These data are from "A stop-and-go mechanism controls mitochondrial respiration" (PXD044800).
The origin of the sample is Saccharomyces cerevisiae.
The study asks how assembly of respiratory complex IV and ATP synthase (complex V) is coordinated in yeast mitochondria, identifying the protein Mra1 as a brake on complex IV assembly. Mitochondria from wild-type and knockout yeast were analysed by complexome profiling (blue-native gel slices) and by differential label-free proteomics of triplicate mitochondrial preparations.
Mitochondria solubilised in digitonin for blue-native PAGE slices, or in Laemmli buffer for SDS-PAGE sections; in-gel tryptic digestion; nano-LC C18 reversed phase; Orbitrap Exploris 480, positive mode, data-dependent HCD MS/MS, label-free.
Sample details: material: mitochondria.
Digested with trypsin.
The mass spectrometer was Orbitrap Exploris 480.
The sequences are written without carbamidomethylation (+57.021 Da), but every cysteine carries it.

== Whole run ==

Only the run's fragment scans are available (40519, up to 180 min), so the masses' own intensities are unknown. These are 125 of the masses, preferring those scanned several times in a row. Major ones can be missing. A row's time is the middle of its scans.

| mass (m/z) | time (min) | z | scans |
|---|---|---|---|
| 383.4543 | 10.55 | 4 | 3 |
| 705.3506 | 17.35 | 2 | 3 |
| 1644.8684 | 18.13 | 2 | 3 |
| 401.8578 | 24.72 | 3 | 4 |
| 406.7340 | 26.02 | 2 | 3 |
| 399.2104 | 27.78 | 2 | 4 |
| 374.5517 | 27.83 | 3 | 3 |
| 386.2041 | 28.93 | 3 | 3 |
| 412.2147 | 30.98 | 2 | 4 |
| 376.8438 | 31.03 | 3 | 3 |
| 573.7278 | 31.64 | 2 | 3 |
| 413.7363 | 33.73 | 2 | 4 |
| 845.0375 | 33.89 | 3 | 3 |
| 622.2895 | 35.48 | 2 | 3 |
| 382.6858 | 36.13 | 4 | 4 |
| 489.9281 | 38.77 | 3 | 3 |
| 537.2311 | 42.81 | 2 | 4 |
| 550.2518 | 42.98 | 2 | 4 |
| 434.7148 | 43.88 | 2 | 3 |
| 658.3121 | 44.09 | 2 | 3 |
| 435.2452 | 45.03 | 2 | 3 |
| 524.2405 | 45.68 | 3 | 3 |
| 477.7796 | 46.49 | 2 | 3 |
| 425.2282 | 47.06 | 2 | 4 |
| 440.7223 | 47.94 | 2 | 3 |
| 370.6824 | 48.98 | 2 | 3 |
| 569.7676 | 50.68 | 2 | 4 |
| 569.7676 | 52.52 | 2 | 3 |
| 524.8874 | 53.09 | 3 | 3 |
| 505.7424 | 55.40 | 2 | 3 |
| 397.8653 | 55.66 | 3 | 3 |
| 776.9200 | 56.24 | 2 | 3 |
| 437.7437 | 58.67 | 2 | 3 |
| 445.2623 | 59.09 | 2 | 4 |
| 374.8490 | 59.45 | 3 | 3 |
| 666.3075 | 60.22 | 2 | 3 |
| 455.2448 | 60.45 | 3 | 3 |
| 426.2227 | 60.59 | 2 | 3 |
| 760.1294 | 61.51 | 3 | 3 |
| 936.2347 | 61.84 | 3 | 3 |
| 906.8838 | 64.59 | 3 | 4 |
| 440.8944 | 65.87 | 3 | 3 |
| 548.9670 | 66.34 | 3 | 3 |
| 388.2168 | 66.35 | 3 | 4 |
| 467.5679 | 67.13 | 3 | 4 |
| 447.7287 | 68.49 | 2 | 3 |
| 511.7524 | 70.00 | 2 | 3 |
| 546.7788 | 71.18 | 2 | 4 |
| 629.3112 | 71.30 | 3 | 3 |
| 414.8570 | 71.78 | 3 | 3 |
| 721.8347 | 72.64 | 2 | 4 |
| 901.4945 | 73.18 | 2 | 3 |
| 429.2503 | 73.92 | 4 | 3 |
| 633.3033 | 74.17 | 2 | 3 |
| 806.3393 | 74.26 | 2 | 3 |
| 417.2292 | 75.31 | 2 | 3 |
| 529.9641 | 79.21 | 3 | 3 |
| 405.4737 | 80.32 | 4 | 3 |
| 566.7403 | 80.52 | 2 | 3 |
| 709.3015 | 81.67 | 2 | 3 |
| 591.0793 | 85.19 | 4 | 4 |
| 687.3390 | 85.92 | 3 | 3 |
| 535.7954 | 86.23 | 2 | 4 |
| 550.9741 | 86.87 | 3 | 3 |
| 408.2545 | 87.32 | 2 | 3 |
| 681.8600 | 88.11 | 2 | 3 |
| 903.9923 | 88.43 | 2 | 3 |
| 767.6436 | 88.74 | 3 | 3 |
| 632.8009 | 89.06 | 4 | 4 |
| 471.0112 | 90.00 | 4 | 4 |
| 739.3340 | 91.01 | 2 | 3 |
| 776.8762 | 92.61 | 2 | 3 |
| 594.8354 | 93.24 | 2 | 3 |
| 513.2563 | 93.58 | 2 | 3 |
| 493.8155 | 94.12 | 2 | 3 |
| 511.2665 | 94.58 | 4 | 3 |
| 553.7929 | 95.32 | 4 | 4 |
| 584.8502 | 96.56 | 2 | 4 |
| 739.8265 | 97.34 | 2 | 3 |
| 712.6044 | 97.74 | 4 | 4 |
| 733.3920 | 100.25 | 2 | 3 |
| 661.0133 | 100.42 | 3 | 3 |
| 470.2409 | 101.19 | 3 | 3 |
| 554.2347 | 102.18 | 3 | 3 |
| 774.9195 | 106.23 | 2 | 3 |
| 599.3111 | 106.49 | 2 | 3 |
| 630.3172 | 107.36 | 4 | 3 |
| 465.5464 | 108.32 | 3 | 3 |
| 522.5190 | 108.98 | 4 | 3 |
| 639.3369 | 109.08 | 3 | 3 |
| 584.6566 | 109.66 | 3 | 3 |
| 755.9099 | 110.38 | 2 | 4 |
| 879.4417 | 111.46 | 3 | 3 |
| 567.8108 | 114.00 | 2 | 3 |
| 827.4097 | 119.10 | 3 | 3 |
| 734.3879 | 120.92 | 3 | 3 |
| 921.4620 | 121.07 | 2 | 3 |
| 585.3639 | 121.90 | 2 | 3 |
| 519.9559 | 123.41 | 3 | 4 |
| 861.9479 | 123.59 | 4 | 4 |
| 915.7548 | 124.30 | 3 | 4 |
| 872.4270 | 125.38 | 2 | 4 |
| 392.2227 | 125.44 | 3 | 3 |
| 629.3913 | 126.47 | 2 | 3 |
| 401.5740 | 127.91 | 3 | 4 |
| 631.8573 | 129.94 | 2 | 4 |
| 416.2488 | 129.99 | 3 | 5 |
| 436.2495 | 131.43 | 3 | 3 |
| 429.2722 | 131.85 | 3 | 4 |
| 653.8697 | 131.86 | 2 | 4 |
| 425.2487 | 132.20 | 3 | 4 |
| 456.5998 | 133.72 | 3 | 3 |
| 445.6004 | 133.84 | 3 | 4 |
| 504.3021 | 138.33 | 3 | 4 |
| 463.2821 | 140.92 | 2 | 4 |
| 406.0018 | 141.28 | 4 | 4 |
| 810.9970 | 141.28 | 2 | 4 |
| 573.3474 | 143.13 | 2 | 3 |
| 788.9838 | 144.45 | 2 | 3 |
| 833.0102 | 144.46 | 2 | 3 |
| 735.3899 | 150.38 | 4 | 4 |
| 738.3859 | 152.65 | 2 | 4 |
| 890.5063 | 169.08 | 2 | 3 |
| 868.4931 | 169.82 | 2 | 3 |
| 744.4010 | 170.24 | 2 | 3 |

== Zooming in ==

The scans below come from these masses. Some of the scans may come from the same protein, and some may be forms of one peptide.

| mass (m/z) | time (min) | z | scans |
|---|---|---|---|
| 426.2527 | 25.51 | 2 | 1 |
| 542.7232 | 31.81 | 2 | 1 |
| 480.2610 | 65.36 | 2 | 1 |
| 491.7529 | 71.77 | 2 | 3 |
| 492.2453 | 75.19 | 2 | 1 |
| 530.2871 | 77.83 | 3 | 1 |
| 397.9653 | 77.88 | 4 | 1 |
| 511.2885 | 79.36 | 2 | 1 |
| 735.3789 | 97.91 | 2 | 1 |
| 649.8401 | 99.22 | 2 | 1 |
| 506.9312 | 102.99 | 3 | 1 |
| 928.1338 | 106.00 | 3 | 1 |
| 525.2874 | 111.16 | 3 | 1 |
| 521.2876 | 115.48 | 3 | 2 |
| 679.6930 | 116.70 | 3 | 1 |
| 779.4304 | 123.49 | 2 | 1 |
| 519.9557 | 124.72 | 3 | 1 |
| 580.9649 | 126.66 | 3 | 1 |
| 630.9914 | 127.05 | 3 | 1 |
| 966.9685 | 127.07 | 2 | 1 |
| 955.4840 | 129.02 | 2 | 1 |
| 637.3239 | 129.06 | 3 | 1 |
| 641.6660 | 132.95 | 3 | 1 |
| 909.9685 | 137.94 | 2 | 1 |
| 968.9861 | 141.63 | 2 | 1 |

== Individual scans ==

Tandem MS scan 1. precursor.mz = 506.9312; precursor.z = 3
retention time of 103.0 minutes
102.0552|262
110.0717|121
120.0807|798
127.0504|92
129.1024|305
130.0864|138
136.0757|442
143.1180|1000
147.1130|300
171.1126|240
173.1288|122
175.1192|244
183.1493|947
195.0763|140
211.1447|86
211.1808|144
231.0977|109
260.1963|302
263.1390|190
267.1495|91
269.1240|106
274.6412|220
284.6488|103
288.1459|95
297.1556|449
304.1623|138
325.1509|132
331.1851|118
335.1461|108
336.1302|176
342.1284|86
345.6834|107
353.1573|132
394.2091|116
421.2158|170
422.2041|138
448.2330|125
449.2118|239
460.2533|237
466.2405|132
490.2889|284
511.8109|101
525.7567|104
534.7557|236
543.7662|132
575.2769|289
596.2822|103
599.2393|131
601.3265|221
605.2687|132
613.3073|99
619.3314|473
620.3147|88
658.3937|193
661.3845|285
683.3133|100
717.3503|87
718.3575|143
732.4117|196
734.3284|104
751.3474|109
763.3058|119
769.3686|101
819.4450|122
Annotation:
147.1130 y1
260.1963 y2
490.2889 y4
619.3314 y5
732.4117 y6
819.4450 y7
353.1573 b3
466.2405 b4
613.3073 b5
129.1024 y1-H2O
130.0864 y1-NH3
601.3265 y5-H2O
335.1461 b3-H2O
336.1302 b3-NH3
448.2330 b4-H2O
449.2118 b4-NH3
596.2822 b5-NH3
683.3133 b6-NH3
769.3686 b7-H2O
102.0552 imm. E
110.0717 imm. H
120.0807 imm. F
Call: QSHLFSSLETELK
Certainty: 0.99
Protein: Uncharacterized protein YLR283W, mitochondrial (YLR283W, Q05867)

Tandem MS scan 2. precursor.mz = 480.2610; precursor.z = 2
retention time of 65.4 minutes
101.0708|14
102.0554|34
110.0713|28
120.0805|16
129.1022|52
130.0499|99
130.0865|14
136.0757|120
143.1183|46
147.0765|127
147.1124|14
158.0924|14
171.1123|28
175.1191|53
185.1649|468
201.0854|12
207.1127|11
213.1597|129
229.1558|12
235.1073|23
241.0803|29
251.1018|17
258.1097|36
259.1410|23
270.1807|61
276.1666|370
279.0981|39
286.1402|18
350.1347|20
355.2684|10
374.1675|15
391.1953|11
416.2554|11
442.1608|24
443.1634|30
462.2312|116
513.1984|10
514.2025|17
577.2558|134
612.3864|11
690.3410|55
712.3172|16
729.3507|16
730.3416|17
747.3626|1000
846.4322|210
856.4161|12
Annotation:
175.1191 y1
276.1666 y2
391.1953 y3
462.2312 y4
577.2558 y5
690.3410 y6
747.3626 y7
846.4322 y8
213.1597 b2
270.1807 b3
158.0924 y1-NH3
259.1410 y2-NH3
374.1675 y3-NH3
729.3507 y7-H2O
730.3416 y7-NH3
185.1649 a2
143.1183 internal GL-CO
171.1123 internal GL
286.1402 internal GLD
Call: IVGLDADTR
Certainty: 0.99
Protein: Cytochrome c oxidase subunit 1 (COX1, P00401) (or a close relative)

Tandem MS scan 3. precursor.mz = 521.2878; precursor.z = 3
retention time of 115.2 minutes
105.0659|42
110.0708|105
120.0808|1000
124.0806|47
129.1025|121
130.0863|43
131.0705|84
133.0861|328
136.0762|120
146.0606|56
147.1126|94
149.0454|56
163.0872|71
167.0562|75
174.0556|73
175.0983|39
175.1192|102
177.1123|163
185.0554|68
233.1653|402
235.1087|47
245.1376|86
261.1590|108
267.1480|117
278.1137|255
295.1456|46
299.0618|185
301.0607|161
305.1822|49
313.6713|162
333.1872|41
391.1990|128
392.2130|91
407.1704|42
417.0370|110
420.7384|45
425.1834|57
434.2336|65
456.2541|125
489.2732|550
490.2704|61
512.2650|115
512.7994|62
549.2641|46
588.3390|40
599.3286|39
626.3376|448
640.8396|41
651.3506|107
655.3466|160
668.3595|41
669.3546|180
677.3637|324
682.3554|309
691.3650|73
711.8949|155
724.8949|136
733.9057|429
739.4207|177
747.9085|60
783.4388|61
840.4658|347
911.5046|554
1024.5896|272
Annotation:
175.1192 y1
489.2732 y5
626.3376 y6
313.6713 y6²⁺
739.4207 y7
840.4658 y8
420.7384 y8²⁺
911.5046 y9
456.2541 y9²⁺
1024.5896 y10
512.7994 y10²⁺
724.8949 y13²⁺
261.1590 b2
651.3506 b5
599.3286 y11-NH3²⁺
233.1653 a2
235.1087 internal FS
278.1137 internal SW(kyn)
391.1990 internal SW(kyn)L
407.1704 internal FSW(kyn)-H2O
425.1834 internal FSW(kyn)
110.0708 imm. H
120.0808 imm. F
Call: IFSW(kyn)LATIHGGSIR
Certainty: 0.90
Protein: Cytochrome c oxidase subunit 1 (COX1, P00401)

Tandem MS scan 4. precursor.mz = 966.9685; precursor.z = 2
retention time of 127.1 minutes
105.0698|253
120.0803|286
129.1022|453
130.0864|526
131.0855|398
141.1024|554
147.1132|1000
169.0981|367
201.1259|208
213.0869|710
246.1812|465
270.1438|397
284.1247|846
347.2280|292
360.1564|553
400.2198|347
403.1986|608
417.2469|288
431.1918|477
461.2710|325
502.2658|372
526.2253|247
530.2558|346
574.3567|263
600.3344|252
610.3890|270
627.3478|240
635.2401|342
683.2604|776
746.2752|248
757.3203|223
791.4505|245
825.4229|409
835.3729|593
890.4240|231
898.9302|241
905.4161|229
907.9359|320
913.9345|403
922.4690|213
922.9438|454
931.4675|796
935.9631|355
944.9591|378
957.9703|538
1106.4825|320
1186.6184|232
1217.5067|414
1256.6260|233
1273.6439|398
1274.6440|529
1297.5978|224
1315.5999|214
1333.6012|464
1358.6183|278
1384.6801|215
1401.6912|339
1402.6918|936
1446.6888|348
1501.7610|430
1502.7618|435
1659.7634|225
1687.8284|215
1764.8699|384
Annotation:
147.1132 y1
246.1812 y2
347.2280 y3
461.2710 y4
574.3567 y5
1502.7618 y13
825.4229 y14²⁺
1764.8699 y15
931.4675 y16²⁺
169.0981 b2
284.1247 b3
431.1918 b4
530.2558 b5
683.2604 b6
129.1022 y1-H2O
130.0864 y1-NH3
922.9438 y16-NH3²⁺
141.1024 a2
403.1986 a4
502.2658 a5
957.9703 precursor-H2O²⁺
360.1564 internal PDF
120.0803 imm. F
Call: APDFVESNTIFNLNTVK and an aluminium ion in place of three protons (+23.958 Da), position not fixed by the fragments
Certainty: 0.90
Protein: Cytochrome c oxidase subunit 1 (COX1, P00401)

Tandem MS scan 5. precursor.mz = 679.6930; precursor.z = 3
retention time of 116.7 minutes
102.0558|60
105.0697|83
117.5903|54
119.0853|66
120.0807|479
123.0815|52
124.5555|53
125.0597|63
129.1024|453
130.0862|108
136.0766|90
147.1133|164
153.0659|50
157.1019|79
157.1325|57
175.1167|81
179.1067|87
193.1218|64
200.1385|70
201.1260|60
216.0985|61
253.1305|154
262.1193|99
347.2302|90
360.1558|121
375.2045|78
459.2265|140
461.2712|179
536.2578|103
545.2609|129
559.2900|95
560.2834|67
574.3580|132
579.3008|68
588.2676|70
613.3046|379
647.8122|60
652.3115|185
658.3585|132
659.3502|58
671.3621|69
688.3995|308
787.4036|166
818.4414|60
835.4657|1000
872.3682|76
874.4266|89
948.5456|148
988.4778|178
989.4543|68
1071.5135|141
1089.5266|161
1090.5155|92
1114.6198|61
Compared with scan 4, this peptide measures about 104.13 Da heavier. Recurring here: scan 4's y1, y3, y4 and y5. Shifted by that mass: scan 4's b6 to 787.4036 (b7 here).
Annotation:
147.1133 y1
347.2302 y3
461.2712 y4
574.3580 y5
688.3995 y6
835.4657 y7
948.5456 y8
200.1385 b2
559.2900 b5
658.3585 b6
787.4036 b7
874.4266 b8
988.4778 b9
1089.5266 b10
545.2609 b10²⁺
129.1024 y1-H2O
130.0862 y1-NH3
818.4414 y7-NH3
1071.5135 b10-H2O
536.2578 b10-H2O²⁺
201.1260 internal TV
216.0985 internal NT
262.1193 internal FN
360.1558 internal PDF
375.2045 internal IFN
459.2265 internal PDFV
588.2676 internal PDFVE
102.0558 imm. E
120.0807 imm. F
Call: KAPDFVESNTIFNLNTVK
Certainty: 0.99
Protein: Cytochrome c oxidase subunit 1 (COX1, P00401)

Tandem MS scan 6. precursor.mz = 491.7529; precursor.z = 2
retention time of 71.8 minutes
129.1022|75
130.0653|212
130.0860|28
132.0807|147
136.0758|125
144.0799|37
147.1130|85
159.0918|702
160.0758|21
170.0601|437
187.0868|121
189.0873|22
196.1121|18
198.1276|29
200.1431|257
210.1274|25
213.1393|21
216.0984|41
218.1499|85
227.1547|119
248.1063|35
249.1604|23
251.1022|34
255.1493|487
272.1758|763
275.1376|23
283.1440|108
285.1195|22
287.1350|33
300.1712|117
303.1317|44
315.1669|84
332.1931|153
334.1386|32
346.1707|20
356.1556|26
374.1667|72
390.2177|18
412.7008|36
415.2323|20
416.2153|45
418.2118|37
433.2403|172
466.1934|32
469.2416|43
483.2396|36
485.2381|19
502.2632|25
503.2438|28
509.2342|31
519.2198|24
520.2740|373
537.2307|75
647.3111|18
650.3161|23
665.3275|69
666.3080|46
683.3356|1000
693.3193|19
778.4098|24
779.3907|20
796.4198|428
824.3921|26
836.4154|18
Annotation:
147.1130 y1
218.1499 y2
332.1931 y3
433.2403 y4
520.2740 y5
683.3356 y6
796.4198 y7
300.1712 b2
129.1022 y1-H2O
130.0860 y1-NH3
315.1669 y3-NH3
415.2323 y4-H2O
416.2153 y4-NH3
502.2632 y5-H2O
503.2438 y5-NH3
665.3275 y6-H2O
666.3080 y6-NH3
778.4098 y7-H2O
779.3907 y7-NH3
272.1758 a2
483.2396 precursor-NH3²⁺
189.0873 internal ST
216.0984 internal TN
251.1022 internal YS
285.1195 internal STN-H2O
287.1350 internal TNA
303.1317 internal STN
374.1667 internal STNA
466.1934 internal YSTN
136.0758 imm. Y
159.0918 imm. W
Call: WLYSTNAK
Certainty: 0.99
Protein: Cytochrome c oxidase subunit 1 (COX1, P00401) (or a close relative)

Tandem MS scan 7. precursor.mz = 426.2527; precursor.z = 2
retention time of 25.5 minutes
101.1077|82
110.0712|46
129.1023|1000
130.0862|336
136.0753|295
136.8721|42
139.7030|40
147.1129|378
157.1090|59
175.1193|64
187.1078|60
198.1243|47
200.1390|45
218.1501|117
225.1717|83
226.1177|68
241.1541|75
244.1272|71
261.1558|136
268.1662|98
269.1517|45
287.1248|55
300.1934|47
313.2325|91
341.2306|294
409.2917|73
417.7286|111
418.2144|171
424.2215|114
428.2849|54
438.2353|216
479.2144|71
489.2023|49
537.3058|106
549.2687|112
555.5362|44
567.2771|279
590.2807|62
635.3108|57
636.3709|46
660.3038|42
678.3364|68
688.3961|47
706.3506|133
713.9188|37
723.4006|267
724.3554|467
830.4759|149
Annotation:
147.1129 y1
261.1558 y2
424.2215 y3
537.3058 y4
269.1517 y4²⁺
636.3709 y5
723.4006 y6
428.2849 b4
129.1023 y1-H2O
130.0862 y1-NH3
244.1272 y2-NH3
198.1243 b2-H2O
101.1077 a1
300.1934 internal SVI
136.0753 imm. Y
Call: KSVIYNK
Certainty: 0.99
Protein: Cytochrome c oxidase subunit 1 (COX1, P00401)

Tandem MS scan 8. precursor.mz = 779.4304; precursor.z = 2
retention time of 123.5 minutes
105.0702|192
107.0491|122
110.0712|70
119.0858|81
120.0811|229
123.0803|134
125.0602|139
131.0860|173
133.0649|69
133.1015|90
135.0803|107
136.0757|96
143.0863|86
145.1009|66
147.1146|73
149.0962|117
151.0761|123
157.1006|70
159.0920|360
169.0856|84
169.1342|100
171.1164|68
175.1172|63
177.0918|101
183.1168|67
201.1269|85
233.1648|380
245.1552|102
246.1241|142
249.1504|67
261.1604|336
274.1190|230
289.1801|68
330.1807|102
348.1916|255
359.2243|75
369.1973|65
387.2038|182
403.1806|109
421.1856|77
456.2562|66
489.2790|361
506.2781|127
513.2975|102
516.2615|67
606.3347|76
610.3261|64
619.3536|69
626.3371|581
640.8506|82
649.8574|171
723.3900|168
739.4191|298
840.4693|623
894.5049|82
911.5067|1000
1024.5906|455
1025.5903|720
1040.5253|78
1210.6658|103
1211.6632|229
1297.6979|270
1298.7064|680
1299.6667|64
Compared with scan 3, this peptide measures about 4.00 Da lighter. Shared peaks include scan 3's y1, y5, y6, y7, y8, y9, y9²⁺ and y10.
Annotation:
175.1172 y1
489.2790 y5
626.3371 y6
739.4191 y7
840.4693 y8
911.5067 y9
456.2562 y9²⁺
1024.5906 y10
1210.6658 y11
1297.6979 y12
261.1604 b2
348.1916 b3
330.1807 b3-H2O
516.2615 b4-H2O
233.1648 a2
246.1241 internal SW-CO
274.1190 internal SW
387.2038 internal SWL
421.1856 internal FSW
110.0712 imm. H
120.0811 imm. F
159.0920 imm. W
Call: IFSWLATIHGGSIR
Certainty: 0.99
Protein: Cytochrome c oxidase subunit 1 (COX1, P00401)

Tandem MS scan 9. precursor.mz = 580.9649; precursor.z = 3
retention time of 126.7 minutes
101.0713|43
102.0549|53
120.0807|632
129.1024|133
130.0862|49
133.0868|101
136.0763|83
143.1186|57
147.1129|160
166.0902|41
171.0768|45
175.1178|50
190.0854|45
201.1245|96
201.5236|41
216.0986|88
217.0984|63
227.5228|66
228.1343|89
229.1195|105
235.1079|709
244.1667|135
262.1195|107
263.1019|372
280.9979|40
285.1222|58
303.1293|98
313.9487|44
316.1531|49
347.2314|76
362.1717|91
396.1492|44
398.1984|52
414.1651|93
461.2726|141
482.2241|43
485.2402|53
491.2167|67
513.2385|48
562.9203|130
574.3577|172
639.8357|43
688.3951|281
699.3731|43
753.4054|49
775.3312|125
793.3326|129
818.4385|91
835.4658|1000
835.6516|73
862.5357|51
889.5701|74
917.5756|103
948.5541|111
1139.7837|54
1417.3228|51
Compared with scan 5, the neutral mass is about 296.18 Da lighter. The peaks in common include scan 5's y1, y3, y4, y5, y6, y7 and y8. Moved by the same mass: that scan's b5 to 263.1019 (b2 here), b6 to 362.1717 (b3 here), b7 to 491.2167 (b4 here), b10 to 793.3326 (b7 here).
Annotation:
147.1129 y1
347.2314 y3
461.2726 y4
574.3577 y5
688.3951 y6
835.4658 y7
948.5541 y8
263.1019 b2
362.1717 b3
491.2167 b4
793.3326 b7
129.1024 y1-H2O
130.0862 y1-NH3
818.4385 y7-NH3
775.3312 b7-H2O
235.1079 a2
201.1245 internal TV
216.0986 internal NT
228.1343 internal NL
229.1195 internal VE
262.1195 internal FN
285.1222 internal SNT-H2O
303.1293 internal SNT
316.1531 internal VES
102.0549 imm. E
120.0807 imm. F
Call: DFVESNTIFNLNTVK
Certainty: 0.99
Protein: Cytochrome c oxidase subunit 1 (COX1, P00401)

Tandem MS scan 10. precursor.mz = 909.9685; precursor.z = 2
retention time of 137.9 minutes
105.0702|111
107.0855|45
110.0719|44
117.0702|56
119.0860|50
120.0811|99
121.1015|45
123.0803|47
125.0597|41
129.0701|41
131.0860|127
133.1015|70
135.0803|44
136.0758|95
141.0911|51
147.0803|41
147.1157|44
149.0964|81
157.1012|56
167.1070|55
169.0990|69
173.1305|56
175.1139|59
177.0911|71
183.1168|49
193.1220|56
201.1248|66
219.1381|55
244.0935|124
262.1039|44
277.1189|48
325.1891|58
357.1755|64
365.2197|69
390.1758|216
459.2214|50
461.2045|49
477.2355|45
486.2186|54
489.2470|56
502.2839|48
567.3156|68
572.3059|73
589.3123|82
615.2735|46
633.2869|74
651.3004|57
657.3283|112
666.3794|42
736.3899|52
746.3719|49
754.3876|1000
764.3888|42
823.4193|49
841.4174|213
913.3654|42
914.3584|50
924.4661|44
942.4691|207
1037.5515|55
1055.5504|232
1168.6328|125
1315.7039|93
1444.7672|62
Annotation:
390.1758 y3
489.2470 y4
657.3283 y6
754.3876 y7
841.4174 y8
942.4691 y9
1055.5504 y10
1168.6328 y11
1315.7039 y12
1444.7672 y13
262.1039 b3
651.3004 b6
764.3888 b7
736.3899 y7-H2O
823.4193 y8-H2O
924.4661 y9-H2O
1037.5515 y10-H2O
244.0935 b3-H2O
357.1755 b4-H2O
486.2186 b5-H2O
633.2869 b6-H2O
746.3719 b7-H2O
169.0990 internal PA
201.1248 internal SI
277.1189 internal EF
365.2197 internal PPAV
477.2355 internal SIEF
589.3123 internal PPAVHS
110.0719 imm. H
120.0811 imm. F
Call: SSSIEFLLTSPPAVHSF
Certainty: 0.99
Protein: Cytochrome c oxidase subunit 1 (COX1, P00401)

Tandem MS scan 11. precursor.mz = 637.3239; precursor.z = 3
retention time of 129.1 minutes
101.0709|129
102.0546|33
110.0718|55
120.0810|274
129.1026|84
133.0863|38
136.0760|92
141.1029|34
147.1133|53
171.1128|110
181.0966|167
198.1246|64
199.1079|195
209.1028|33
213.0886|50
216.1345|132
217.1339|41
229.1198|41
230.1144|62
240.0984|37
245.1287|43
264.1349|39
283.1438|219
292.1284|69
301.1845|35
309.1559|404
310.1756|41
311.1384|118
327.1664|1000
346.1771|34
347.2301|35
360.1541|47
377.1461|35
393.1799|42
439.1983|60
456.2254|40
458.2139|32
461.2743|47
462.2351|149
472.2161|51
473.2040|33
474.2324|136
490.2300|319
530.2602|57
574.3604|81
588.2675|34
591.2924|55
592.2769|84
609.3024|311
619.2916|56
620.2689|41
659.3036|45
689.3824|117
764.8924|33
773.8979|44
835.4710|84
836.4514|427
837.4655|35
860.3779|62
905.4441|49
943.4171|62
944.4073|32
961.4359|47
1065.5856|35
Compared with scan 4, the neutral mass is about 22.97 Da lighter. Shared peaks include that scan's b5, y1, y3, y4 and y5.
Annotation:
147.1133 y1
347.2301 y3
461.2743 y4
574.3604 y5
689.3824 y6
836.4514 y7
530.2602 b5
659.3036 b6
860.3779 b8
961.4359 b9
129.1026 y1-H2O
943.4171 b9-H2O
944.4073 b9-NH3
141.1029 a2
360.1541 internal PDF
490.2300 internal FN(deam)LN
588.2675 internal PDFVE
102.0546 imm. E
120.0810 imm. F
Call: APDFVESNTIFN(deam)LNTVK
Certainty: 0.99
Protein: Cytochrome c oxidase subunit 1 (COX1, P00401)

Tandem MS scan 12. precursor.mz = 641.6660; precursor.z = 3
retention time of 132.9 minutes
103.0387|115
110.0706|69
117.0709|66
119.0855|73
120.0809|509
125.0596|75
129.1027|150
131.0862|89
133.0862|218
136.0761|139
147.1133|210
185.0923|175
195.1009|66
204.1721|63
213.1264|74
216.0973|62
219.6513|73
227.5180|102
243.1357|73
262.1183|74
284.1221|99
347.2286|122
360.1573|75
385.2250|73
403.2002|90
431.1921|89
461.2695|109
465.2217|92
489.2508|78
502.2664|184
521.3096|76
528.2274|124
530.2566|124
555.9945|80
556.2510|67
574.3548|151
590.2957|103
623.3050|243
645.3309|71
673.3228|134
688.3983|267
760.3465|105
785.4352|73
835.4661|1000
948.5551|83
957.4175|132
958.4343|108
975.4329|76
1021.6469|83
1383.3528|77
Against scan 4, this peptide measures about 9.95 Da lighter. The peaks in common include scan 4's b3, b4, b5, y1, y3, y4 and y5. Shifted by that mass: scan 4's b6 to 673.3228.
Annotation:
147.1133 y1
347.2286 y3
461.2695 y4
574.3548 y5
688.3983 y6
835.4661 y7
948.5551 y8
284.1221 b3
431.1921 b4
530.2566 b5
673.3228 b6
760.3465 b7
975.4329 b9
129.1027 y1-H2O
957.4175 b9-H2O
958.4343 b9-NH3
403.2002 a4
502.2664 a5
216.0973 internal NT
243.1357 internal VE(me)
262.1183 internal FN
360.1573 internal PDF
120.0809 imm. F
Call: APDFVE(me)SNTIFNLNTVK
Certainty: 0.90
Protein: Cytochrome c oxidase subunit 1 (COX1, P00401)

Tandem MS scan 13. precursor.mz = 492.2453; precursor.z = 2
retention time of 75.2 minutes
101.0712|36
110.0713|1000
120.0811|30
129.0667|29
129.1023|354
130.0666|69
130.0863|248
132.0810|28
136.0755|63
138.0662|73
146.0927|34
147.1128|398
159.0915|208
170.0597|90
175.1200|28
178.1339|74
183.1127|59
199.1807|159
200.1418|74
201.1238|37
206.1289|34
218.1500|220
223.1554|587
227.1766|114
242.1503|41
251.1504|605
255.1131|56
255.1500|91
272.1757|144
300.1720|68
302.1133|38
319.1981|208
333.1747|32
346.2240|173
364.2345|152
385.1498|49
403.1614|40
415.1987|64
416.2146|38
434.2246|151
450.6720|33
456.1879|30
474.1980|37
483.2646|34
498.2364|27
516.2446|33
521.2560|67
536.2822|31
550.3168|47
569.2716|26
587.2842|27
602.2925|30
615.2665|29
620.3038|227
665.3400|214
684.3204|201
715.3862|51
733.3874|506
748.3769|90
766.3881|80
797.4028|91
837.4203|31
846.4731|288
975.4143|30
Compared with scan 6, the neutral mass is about 0.98 Da heavier. Recurring here: scan 6's b2, y1 and y2. Shifted by that mass: that scan's y3 to 333.1747, y4 to 434.2246, y5 to 521.2560, y6 to 684.3204, y7 to 797.4028.
Annotation:
147.1128 y1
218.1500 y2
333.1747 y3
434.2246 y4
521.2560 y5
684.3204 y6
797.4028 y7
300.1720 b2
129.1023 y1-H2O
130.0863 y1-NH3
201.1238 y2-NH3
416.2146 y4-H2O
272.1757 a2
136.0755 imm. Y
159.0915 imm. W
Call: WLYSTN(deam)AK
Certainty: 0.99
Protein: Cytochrome c oxidase subunit 1 (COX1, P00401) (or a close relative)

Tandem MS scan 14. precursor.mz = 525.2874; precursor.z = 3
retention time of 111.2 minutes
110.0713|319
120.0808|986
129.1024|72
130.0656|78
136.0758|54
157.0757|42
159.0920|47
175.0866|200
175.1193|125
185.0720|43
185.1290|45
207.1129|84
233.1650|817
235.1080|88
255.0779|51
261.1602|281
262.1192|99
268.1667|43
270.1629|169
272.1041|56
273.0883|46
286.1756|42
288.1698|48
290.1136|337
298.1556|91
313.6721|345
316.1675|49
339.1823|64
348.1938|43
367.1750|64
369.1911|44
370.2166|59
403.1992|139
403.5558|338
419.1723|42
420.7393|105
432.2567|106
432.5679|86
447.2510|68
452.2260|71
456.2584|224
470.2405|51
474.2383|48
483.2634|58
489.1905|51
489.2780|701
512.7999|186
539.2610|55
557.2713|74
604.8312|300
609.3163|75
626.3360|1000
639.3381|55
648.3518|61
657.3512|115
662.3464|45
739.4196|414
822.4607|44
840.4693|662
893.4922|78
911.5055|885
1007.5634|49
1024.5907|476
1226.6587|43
Against scan 8, the neutral mass is about 15.99 Da heavier. Shared peaks include that scan's y1, y5, y6, y7, y8, y9, y9²⁺ and y10. Shifted by that mass: that scan's y11 to 1226.6587.
Annotation:
175.1193 y1
432.2567 y4
489.2780 y5
626.3360 y6
313.6721 y6²⁺
739.4196 y7
370.2166 y7²⁺
840.4693 y8
420.7393 y8²⁺
911.5055 y9
456.2584 y9²⁺
1024.5907 y10
512.7999 y10²⁺
1226.6587 y11
657.3512 y12²⁺
261.1602 b2
348.1938 b3
609.3163 y6-NH3
822.4607 y8-H2O
893.4922 y9-H2O
447.2510 y9-H2O²⁺
1007.5634 y10-NH3
604.8312 y11-H2O²⁺
648.3518 y12-H2O²⁺
233.1650 a2
185.1290 internal LA
207.1129 internal FS-CO
235.1080 internal FS
262.1192 internal SW(ox)-CO
268.1667 internal LAT-H2O
272.1041 internal SW(ox)-H2O
286.1756 internal LAT
288.1698 internal W(ox)L-CO
290.1136 internal SW(ox)
316.1675 internal W(ox)L
403.1992 internal SW(ox)L
474.2383 internal SW(ox)LA
110.0713 imm. H
120.0808 imm. F
159.0920 imm. W
Call: IFSW(ox)LATIHGGSIR
Certainty: 0.90
Protein: Cytochrome c oxidase subunit 1 (COX1, P00401)

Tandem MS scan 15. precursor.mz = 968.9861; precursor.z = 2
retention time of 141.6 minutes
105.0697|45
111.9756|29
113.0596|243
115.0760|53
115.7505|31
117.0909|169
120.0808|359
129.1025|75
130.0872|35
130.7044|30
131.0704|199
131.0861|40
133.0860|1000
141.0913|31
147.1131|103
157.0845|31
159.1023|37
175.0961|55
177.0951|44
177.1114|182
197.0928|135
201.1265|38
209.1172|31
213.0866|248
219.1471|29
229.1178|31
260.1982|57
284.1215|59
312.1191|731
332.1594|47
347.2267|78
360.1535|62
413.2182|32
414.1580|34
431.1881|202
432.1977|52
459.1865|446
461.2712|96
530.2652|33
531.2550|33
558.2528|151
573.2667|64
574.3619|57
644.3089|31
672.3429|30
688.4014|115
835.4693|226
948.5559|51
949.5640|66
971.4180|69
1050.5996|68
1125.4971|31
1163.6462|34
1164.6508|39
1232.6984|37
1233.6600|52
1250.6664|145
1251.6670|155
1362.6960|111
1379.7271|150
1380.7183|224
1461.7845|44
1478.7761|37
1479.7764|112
Compared with scan 4, this peptide measures about 4.04 Da heavier. Shared peaks include scan 4's y1, y3, y4 and y5.
Annotation:
147.1131 y1
347.2267 y3
461.2712 y4
574.3619 y5
688.4014 y6
835.4693 y7
948.5559 y8
1163.6462 y10
1250.6664 y11
1379.7271 y12
1478.7761 y13
197.0928 b2
312.1191 b3
459.1865 b4
558.2528 b5
129.1025 y1-H2O
130.0872 y1-NH3
1233.6600 y11-NH3
1362.6960 y12-NH3
1461.7845 y13-NH3
971.4180 b9-H2O
284.1215 a3
530.2652 a5
213.0866 internal PD
229.1178 internal VE
360.1535 internal PDF
120.0808 imm. F
1164.6508 y10 iso1
1251.6670 y11 iso1
Call: (fo)-APDFVESNTIFNLNTVK
Certainty: 0.90
Protein: Cytochrome c oxidase subunit 1 (COX1, P00401)

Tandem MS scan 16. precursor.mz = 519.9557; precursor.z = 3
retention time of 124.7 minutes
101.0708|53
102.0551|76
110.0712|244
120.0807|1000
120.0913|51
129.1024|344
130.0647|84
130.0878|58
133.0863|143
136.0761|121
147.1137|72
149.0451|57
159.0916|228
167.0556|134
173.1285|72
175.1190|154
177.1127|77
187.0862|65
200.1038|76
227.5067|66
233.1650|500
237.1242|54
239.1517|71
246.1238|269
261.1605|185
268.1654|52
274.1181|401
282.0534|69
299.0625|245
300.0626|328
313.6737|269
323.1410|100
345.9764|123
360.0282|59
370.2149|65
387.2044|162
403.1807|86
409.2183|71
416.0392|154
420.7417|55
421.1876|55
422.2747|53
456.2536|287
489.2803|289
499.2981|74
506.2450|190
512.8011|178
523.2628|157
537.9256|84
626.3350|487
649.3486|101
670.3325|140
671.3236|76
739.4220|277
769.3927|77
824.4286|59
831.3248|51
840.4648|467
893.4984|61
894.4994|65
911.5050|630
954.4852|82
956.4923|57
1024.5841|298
The same neutral mass as scan 8, at another charge. Shared peaks include that scan's y1, y5, y6, y7, y8, y9, y9²⁺ and y10.
Annotation:
175.1190 y1
489.2803 y5
626.3350 y6
313.6737 y6²⁺
739.4220 y7
370.2149 y7²⁺
840.4648 y8
420.7417 y8²⁺
911.5050 y9
456.2536 y9²⁺
1024.5841 y10
512.8011 y10²⁺
649.3486 y12²⁺
261.1605 b2
893.4984 y9-H2O
233.1650 a2
246.1238 internal SW-CO
274.1181 internal SW
387.2044 internal SWL
409.2183 internal TIHG
421.1876 internal FSW
110.0712 imm. H
120.0807 imm. F
159.0916 imm. W
894.4994 y9-H2O iso1
Call: IFSWLATIHGGSIR
Certainty: 0.99
Protein: Cytochrome c oxidase subunit 1 (COX1, P00401)

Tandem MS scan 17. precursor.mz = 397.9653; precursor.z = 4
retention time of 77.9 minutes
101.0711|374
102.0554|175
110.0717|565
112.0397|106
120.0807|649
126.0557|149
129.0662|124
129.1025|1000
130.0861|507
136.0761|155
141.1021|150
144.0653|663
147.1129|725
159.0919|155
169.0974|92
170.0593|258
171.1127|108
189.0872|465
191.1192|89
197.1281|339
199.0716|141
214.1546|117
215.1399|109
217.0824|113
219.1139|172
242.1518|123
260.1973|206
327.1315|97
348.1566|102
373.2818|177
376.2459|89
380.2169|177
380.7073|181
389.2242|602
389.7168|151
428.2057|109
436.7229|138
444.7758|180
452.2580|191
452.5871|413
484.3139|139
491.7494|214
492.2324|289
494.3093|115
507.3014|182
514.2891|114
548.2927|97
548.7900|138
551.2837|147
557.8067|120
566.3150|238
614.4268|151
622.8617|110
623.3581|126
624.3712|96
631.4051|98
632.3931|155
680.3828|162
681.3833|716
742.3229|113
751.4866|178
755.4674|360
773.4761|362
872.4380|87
Annotation:
147.1129 y1
260.1973 y2
373.2818 y3
614.4268 y5
751.4866 y6
376.2459 y6²⁺
444.7758 y7²⁺
566.3150 y9²⁺
622.8617 y10²⁺
217.0824 b2
129.1025 y1-H2O
130.0861 y1-NH3
484.3139 y4-NH3
557.8067 y9-NH3²⁺
199.0716 b2-H2O
327.1315 b3-H2O
189.0872 a2
101.0711 imm. Q
102.0554 imm. E
110.0717 imm. H
623.3581 y10²⁺ iso1
Call: DTQLNEHHLQLLK
Certainty: 0.99
Protein: Uncharacterized protein YLR283W, mitochondrial (YLR283W, Q05867)

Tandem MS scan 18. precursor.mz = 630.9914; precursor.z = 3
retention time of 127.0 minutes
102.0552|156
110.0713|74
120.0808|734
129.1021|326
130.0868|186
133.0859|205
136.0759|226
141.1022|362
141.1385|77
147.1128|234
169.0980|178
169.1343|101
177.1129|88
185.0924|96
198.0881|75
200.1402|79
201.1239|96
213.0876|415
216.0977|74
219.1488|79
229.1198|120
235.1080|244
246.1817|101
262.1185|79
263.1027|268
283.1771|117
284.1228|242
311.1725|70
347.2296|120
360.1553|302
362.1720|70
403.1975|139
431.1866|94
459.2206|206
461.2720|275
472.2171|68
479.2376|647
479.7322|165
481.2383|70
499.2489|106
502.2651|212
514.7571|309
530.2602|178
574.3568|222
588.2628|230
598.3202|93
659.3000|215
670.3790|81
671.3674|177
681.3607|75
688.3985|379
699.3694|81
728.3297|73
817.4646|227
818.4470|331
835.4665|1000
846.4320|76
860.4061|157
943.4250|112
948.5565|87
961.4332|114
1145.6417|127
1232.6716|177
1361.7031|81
Compared with scan 11, the neutral mass is about 19.00 Da lighter. The peaks in common include scan 11's b5, b6, y1, y3, y4 and y5.
Annotation:
147.1128 y1
246.1817 y2
347.2296 y3
461.2720 y4
574.3568 y5
688.3985 y6
835.4665 y7
948.5565 y8
1145.6417 y10
1232.6716 y11
1361.7031 y12
681.3607 y12²⁺
169.0980 b2
284.1228 b3
431.1866 b4
530.2602 b5
659.3000 b6
943.4250 b9
129.1021 y1-H2O
130.0868 y1-NH3
670.3790 y6-H2O
671.3674 y6-NH3
817.4646 y7-H2O
818.4470 y7-NH3
728.3297 b7-H2O
141.1022 a2
403.1975 a4
502.2651 a5
185.0924 internal PD-CO
198.0881 internal NT(-h2o)
201.1239 internal TV
213.0876 internal PD
216.0977 internal NT
229.1198 internal VE
235.1080 internal DF-CO
262.1185 internal FN
263.1027 internal DF
311.1725 internal NT(-h2o)I
360.1553 internal PDF
362.1720 internal DFV
459.2206 internal PDFV
588.2628 internal PDFVE
102.0552 imm. E
120.0808 imm. F
Call: APDFVESNT(-h2o)IFNLNTVK
Certainty: 0.65
Alternative assignments: APDFVES(-h2o)NTIFNLNTVK (0.20)
Same sequence; the site is what is uncertain.
Protein: Cytochrome c oxidase subunit 1 (COX1, P00401)

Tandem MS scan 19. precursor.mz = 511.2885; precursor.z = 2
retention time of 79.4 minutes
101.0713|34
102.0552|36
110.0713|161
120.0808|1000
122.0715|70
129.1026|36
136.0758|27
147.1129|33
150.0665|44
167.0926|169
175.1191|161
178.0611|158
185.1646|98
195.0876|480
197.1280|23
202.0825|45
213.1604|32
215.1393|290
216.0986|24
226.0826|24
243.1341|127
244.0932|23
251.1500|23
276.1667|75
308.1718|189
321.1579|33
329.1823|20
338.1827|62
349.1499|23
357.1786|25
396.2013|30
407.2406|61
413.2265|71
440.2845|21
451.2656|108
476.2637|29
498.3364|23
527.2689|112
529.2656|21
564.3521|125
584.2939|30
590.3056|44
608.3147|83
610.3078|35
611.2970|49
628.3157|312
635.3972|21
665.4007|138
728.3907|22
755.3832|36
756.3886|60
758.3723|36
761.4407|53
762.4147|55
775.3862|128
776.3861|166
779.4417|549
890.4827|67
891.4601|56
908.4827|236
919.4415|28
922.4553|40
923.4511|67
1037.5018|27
Annotation:
175.1191 y1
338.1827 y2
451.2656 y3
564.3521 y4
665.4007 y5
779.4417 y6
908.4827 y7
243.1341 b2
357.1786 b3
321.1579 y2-NH3
761.4407 y6-H2O
762.4147 y6-NH3
890.4827 y7-H2O
891.4601 y7-NH3
215.1393 a2
329.1823 a3
102.0552 imm. E
136.0758 imm. Y
Call: LENTLLYR
Certainty: 0.99
Protein: Uncharacterized protein YLR283W, mitochondrial (YLR283W, Q05867)
Likely also present: GHLVSNFFTNHTR/3 at m/z 510.59, with b2 195.0876, y2 276.1667, b3 308.1718, b4 407.2406, y3 413.2265, y4 527.2689, b6 608.3147, y5 628.3157, b7 755.3832, y6 775.3862, y7 922.4553

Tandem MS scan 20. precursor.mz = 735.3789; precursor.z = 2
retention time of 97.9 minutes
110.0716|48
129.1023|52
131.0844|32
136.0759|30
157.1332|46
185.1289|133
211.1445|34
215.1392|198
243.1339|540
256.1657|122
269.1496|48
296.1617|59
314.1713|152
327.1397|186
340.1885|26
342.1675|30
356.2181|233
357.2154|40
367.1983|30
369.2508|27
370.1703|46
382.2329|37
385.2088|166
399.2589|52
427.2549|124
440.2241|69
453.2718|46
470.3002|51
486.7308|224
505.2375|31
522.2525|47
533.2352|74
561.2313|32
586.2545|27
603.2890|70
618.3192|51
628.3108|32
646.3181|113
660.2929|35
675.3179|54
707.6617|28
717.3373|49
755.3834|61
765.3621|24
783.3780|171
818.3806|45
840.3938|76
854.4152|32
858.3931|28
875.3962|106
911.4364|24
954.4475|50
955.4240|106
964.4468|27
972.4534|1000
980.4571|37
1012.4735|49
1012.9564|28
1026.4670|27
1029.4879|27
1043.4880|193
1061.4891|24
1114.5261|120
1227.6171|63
Annotation:
327.1397 y3
440.2241 y4
603.2890 y5
818.3806 y7
875.3962 y8
972.4534 y9
486.7308 y9²⁺
1043.4880 y10
522.2525 y10²⁺
1114.5261 y11
1227.6171 y12
243.1339 b2
356.2181 b3
427.2549 b4
954.4475 y9-H2O
955.4240 y9-NH3
1026.4670 y10-NH3
215.1392 a2
399.2589 a4
157.1332 internal LA-CO
185.1289 internal LA
256.1657 internal LAA
296.1617 internal ELA-H2O
314.1713 internal ELA
370.1703 internal PGSQ
385.2088 internal ELAA
533.2352 internal PGSQY
646.3181 internal PGSQYL
110.0716 imm. H
136.0759 imm. Y
Call: LELAAPGSQYLHGN
Certainty: 0.90
Protein: Cytochrome c oxidase subunit 1 (COX1, P00401) (or a close relative)

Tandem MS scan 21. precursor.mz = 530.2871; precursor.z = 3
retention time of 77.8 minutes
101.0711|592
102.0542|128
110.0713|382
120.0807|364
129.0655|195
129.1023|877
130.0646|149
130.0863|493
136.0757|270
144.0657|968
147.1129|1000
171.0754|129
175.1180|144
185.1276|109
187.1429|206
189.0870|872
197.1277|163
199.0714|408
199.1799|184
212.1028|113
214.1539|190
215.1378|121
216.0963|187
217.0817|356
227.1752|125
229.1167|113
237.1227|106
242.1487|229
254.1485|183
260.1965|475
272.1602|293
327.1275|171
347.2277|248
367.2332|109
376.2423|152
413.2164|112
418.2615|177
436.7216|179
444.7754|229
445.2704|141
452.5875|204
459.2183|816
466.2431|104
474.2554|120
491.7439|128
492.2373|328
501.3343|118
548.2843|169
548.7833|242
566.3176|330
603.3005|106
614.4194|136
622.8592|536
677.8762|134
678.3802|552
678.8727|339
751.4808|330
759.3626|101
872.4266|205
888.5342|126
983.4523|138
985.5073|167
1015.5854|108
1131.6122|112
The same neutral mass as scan 17, at another charge and at about the same time. Shared peaks include scan 17's y1, y2, y5, y6, y6²⁺, y7²⁺, y9²⁺ and y10²⁺.
Annotation:
147.1129 y1
260.1965 y2
187.1429 y3²⁺
501.3343 y4
614.4194 y5
751.4808 y6
376.2423 y6²⁺
888.5342 y7
444.7754 y7²⁺
1131.6122 y9
566.3176 y9²⁺
622.8592 y10²⁺
217.0817 b2
129.1023 y1-H2O
130.0863 y1-NH3
677.8762 y11-H2O²⁺
678.3802 y11-NH3²⁺
199.0714 b2-H2O
327.1275 b3-H2O
189.0870 a2
199.1799 internal LL-CO
214.1539 internal QL-CO
227.1752 internal LL
242.1487 internal QL
101.0711 imm. Q
102.0542 imm. E
110.0713 imm. H
Call: DTQLNEHHLQLLK
Certainty: 0.99
Protein: Uncharacterized protein YLR283W, mitochondrial (YLR283W, Q05867)

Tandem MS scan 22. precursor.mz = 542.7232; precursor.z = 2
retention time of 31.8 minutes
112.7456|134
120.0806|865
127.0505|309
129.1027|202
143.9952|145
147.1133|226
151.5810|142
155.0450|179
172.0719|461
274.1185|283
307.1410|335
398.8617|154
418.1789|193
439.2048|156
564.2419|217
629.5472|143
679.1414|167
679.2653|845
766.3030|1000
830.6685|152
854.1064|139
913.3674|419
Annotation:
147.1133 y1
307.1410 y2
564.2419 y4
679.2653 y5
766.3030 y6
913.3674 y7
172.0719 b2
129.1027 y1-H2O
418.1789 y3-NH3
155.0450 b2-NH3
120.0806 imm. F
Call: GNFSDEQCK
Certainty: 0.99
Protein: Uncharacterized protein YLR283W, mitochondrial (YLR283W, Q05867)

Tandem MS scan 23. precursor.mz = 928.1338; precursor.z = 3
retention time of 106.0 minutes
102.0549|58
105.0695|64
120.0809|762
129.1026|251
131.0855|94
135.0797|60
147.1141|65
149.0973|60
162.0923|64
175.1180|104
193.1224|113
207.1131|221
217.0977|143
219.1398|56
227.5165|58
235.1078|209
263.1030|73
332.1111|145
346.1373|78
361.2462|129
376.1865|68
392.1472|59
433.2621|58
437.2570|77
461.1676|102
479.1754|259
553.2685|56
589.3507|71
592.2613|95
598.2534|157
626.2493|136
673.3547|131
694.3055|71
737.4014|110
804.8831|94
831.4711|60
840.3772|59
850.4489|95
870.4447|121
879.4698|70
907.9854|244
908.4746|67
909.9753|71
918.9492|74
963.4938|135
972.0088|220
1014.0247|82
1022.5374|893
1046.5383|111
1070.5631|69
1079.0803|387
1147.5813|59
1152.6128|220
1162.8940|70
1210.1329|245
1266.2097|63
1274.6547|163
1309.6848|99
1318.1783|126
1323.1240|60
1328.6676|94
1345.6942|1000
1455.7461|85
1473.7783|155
Annotation:
147.1141 y1
361.2462 y3
589.3507 y5
831.4711 y7
1046.5383 y9
1147.5813 y10
1345.6942 y12
673.3547 y12²⁺
1473.7783 y13
737.4014 y13²⁺
879.4698 y16²⁺
907.9854 y17²⁺
972.0088 y18²⁺
1022.5374 y19²⁺
1079.0803 y20²⁺
1152.6128 y21²⁺
1210.1329 y22²⁺
1274.6547 y23²⁺
1318.1783 y24²⁺
235.1078 b2
479.1754 b4
626.2493 b5
840.3772 b7
129.1026 y1-H2O
1328.6676 y12-NH3
963.4938 y18-NH3²⁺
1014.0247 y19-NH3²⁺
1070.5631 y20-NH3²⁺
217.0977 b2-H2O
346.1373 b3-H2O
461.1676 b4-H2O
207.1131 a2
598.2534 a5
263.1030 internal DF
332.1111 internal SED
376.1865 internal DFI
392.1472 internal EDF
102.0549 imm. E
120.0809 imm. F
Call: FSEDFITQGNGLKPTTSQNQLDTIK
Certainty: 0.99
Protein: Uncharacterized protein YLR283W, mitochondrial (YLR283W, Q05867)

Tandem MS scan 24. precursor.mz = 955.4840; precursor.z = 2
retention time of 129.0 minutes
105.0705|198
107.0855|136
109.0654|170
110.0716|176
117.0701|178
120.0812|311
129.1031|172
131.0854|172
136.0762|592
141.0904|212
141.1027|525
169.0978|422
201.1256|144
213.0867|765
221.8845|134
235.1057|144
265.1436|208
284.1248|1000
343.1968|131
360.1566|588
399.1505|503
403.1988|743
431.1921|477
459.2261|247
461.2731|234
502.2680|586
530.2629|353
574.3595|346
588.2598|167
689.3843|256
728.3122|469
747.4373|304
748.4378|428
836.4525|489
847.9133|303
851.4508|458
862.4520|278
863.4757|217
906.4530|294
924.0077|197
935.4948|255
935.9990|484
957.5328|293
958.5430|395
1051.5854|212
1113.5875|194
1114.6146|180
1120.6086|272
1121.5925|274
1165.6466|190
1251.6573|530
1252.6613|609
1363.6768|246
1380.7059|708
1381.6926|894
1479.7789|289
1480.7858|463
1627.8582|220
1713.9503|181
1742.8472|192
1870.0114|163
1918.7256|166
The same neutral mass as scan 11, at another charge and at about the same time. Shared peaks include that scan's b5, y4, y5, y6 and y7.
Annotation:
461.2731 y4
574.3595 y5
689.3843 y6
836.4525 y7
1251.6573 y11
1380.7059 y12
1479.7789 y13
169.0978 b2
284.1248 b3
431.1921 b4
530.2629 b5
129.1031 y1-H2O
1363.6768 y12-NH3
141.1027 a2
403.1988 a4
502.2680 a5
360.1566 internal PDF
459.2261 internal PDFV
120.0812 imm. F
1252.6613 y11 iso1
1480.7858 y13 iso1
Call: APDFVESNTIFN(deam)LNTVK
Certainty: 0.99
Protein: Cytochrome c oxidase subunit 1 (COX1, P00401)

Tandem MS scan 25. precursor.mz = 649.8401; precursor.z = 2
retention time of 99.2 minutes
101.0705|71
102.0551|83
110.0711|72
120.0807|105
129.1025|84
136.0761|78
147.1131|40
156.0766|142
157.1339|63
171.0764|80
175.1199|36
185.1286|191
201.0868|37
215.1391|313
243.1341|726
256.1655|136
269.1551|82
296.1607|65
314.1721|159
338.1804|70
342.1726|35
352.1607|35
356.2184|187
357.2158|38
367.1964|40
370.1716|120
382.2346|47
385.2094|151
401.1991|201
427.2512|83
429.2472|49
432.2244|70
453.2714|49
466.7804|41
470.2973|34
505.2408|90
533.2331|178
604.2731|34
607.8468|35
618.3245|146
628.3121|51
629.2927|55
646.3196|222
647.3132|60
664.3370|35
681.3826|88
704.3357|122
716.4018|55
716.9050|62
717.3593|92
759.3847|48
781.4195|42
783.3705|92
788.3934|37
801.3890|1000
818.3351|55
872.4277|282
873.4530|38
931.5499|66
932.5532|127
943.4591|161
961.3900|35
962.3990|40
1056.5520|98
Compared with scan 20, this peptide measures about 171.08 Da lighter. Shared peaks include that scan's b2, b3 and b4. Shifted by that mass, divided by the ion's charge: scan 20's y7 to 647.3132 (y5 here), y9 to 801.3890 (y7 here), y9²⁺ to 401.1991 (y7²⁺ here), y10 to 872.4277 (y8 here), y11 to 943.4591 (y9 here).
Annotation:
156.0766 y1
432.2244 y3
647.3132 y5
704.3357 y6
801.3890 y7
401.1991 y7²⁺
872.4277 y8
943.4591 y9
1056.5520 y10
243.1341 b2
356.2184 b3
427.2512 b4
215.1391 a2
157.1339 internal LA-CO
185.1286 internal LA
256.1655 internal LAA
296.1607 internal ELA-H2O
314.1721 internal ELA
370.1716 internal PGSQ
385.2094 internal ELAA
533.2331 internal PGSQY
646.3196 internal PGSQYL
101.0705 imm. Q
102.0551 imm. E
110.0711 imm. H
136.0761 imm. Y
Call: LELAAPGSQYLH
Certainty: 0.99
Protein: Cytochrome c oxidase subunit 1 (COX1, P00401) (or a close relative)

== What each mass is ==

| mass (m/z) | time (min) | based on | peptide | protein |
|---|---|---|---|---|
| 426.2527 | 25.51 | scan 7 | KSVIYNK | COX1 |
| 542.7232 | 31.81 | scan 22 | GNFSDEQCK | YLR283W |
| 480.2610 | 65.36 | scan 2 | IVGLDADTR | COX1 (or a close relative) |
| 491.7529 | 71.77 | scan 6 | WLYSTNAK | COX1 (or a close relative) |
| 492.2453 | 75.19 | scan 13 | WLYSTN(deam)AK | COX1 (or a close relative) |
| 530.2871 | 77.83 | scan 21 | DTQLNEHHLQLLK | YLR283W |
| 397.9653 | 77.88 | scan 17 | DTQLNEHHLQLLK | YLR283W |
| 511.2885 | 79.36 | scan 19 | LENTLLYR | YLR283W |
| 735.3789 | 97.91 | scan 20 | LELAAPGSQYLHGN | COX1 (or a close relative) |
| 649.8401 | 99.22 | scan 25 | LELAAPGSQYLH | COX1 (or a close relative) |
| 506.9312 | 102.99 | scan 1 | QSHLFSSLETELK | YLR283W |
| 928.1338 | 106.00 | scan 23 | FSEDFITQGNGLKPTTSQNQLDTIK | YLR283W |
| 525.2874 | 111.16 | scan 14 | IFSW(ox)LATIHGGSIR | COX1 |
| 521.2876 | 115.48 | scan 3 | IFSW(kyn)LATIHGGSIR | COX1 |
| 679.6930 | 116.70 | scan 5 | KAPDFVESNTIFNLNTVK | COX1 |
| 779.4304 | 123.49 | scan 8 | IFSWLATIHGGSIR | COX1 |
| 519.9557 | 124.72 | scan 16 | IFSWLATIHGGSIR | COX1 |
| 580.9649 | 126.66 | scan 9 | DFVESNTIFNLNTVK | COX1 |
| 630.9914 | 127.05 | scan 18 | APDFVESNT(-h2o)IFNLNTVK (site uncertain) | COX1 |
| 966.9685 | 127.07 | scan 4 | APDFVESNTIFNLNTVK + an aluminium ion in place of three protons (+23.958 Da) (site open) | COX1 |
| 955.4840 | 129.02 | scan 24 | APDFVESNTIFN(deam)LNTVK | COX1 |
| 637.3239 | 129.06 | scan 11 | APDFVESNTIFN(deam)LNTVK | COX1 |
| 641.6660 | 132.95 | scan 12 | APDFVE(me)SNTIFNLNTVK | COX1 |
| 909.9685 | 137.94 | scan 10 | SSSIEFLLTSPPAVHSF | COX1 |
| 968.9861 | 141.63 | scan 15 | (fo)-APDFVESNTIFNLNTVK | COX1 |

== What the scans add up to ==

- Scans 1, 17, 19, 21, 22 and 23: 5 peptides of Uncharacterized protein YLR283W, mitochondrial (YLR283W, Q05867). These scans cover residues 82-106, 115-123, 154-166, 174-186 and 219-226 of its 314 residues.
- Scans 2, 3, 4, 5, 6, 7, 8, 9, 10, 11, 12, 13, 14, 15, 16, 18, 20, 24 and 25: 10 peptides of Cytochrome c oxidase subunit 1 (COX1, P00401). These scans cover residues 5-12, 38-51, 294-302, 320-333 and 487-527 of its 534 residues. 4 of the peptides could also come from a close relative.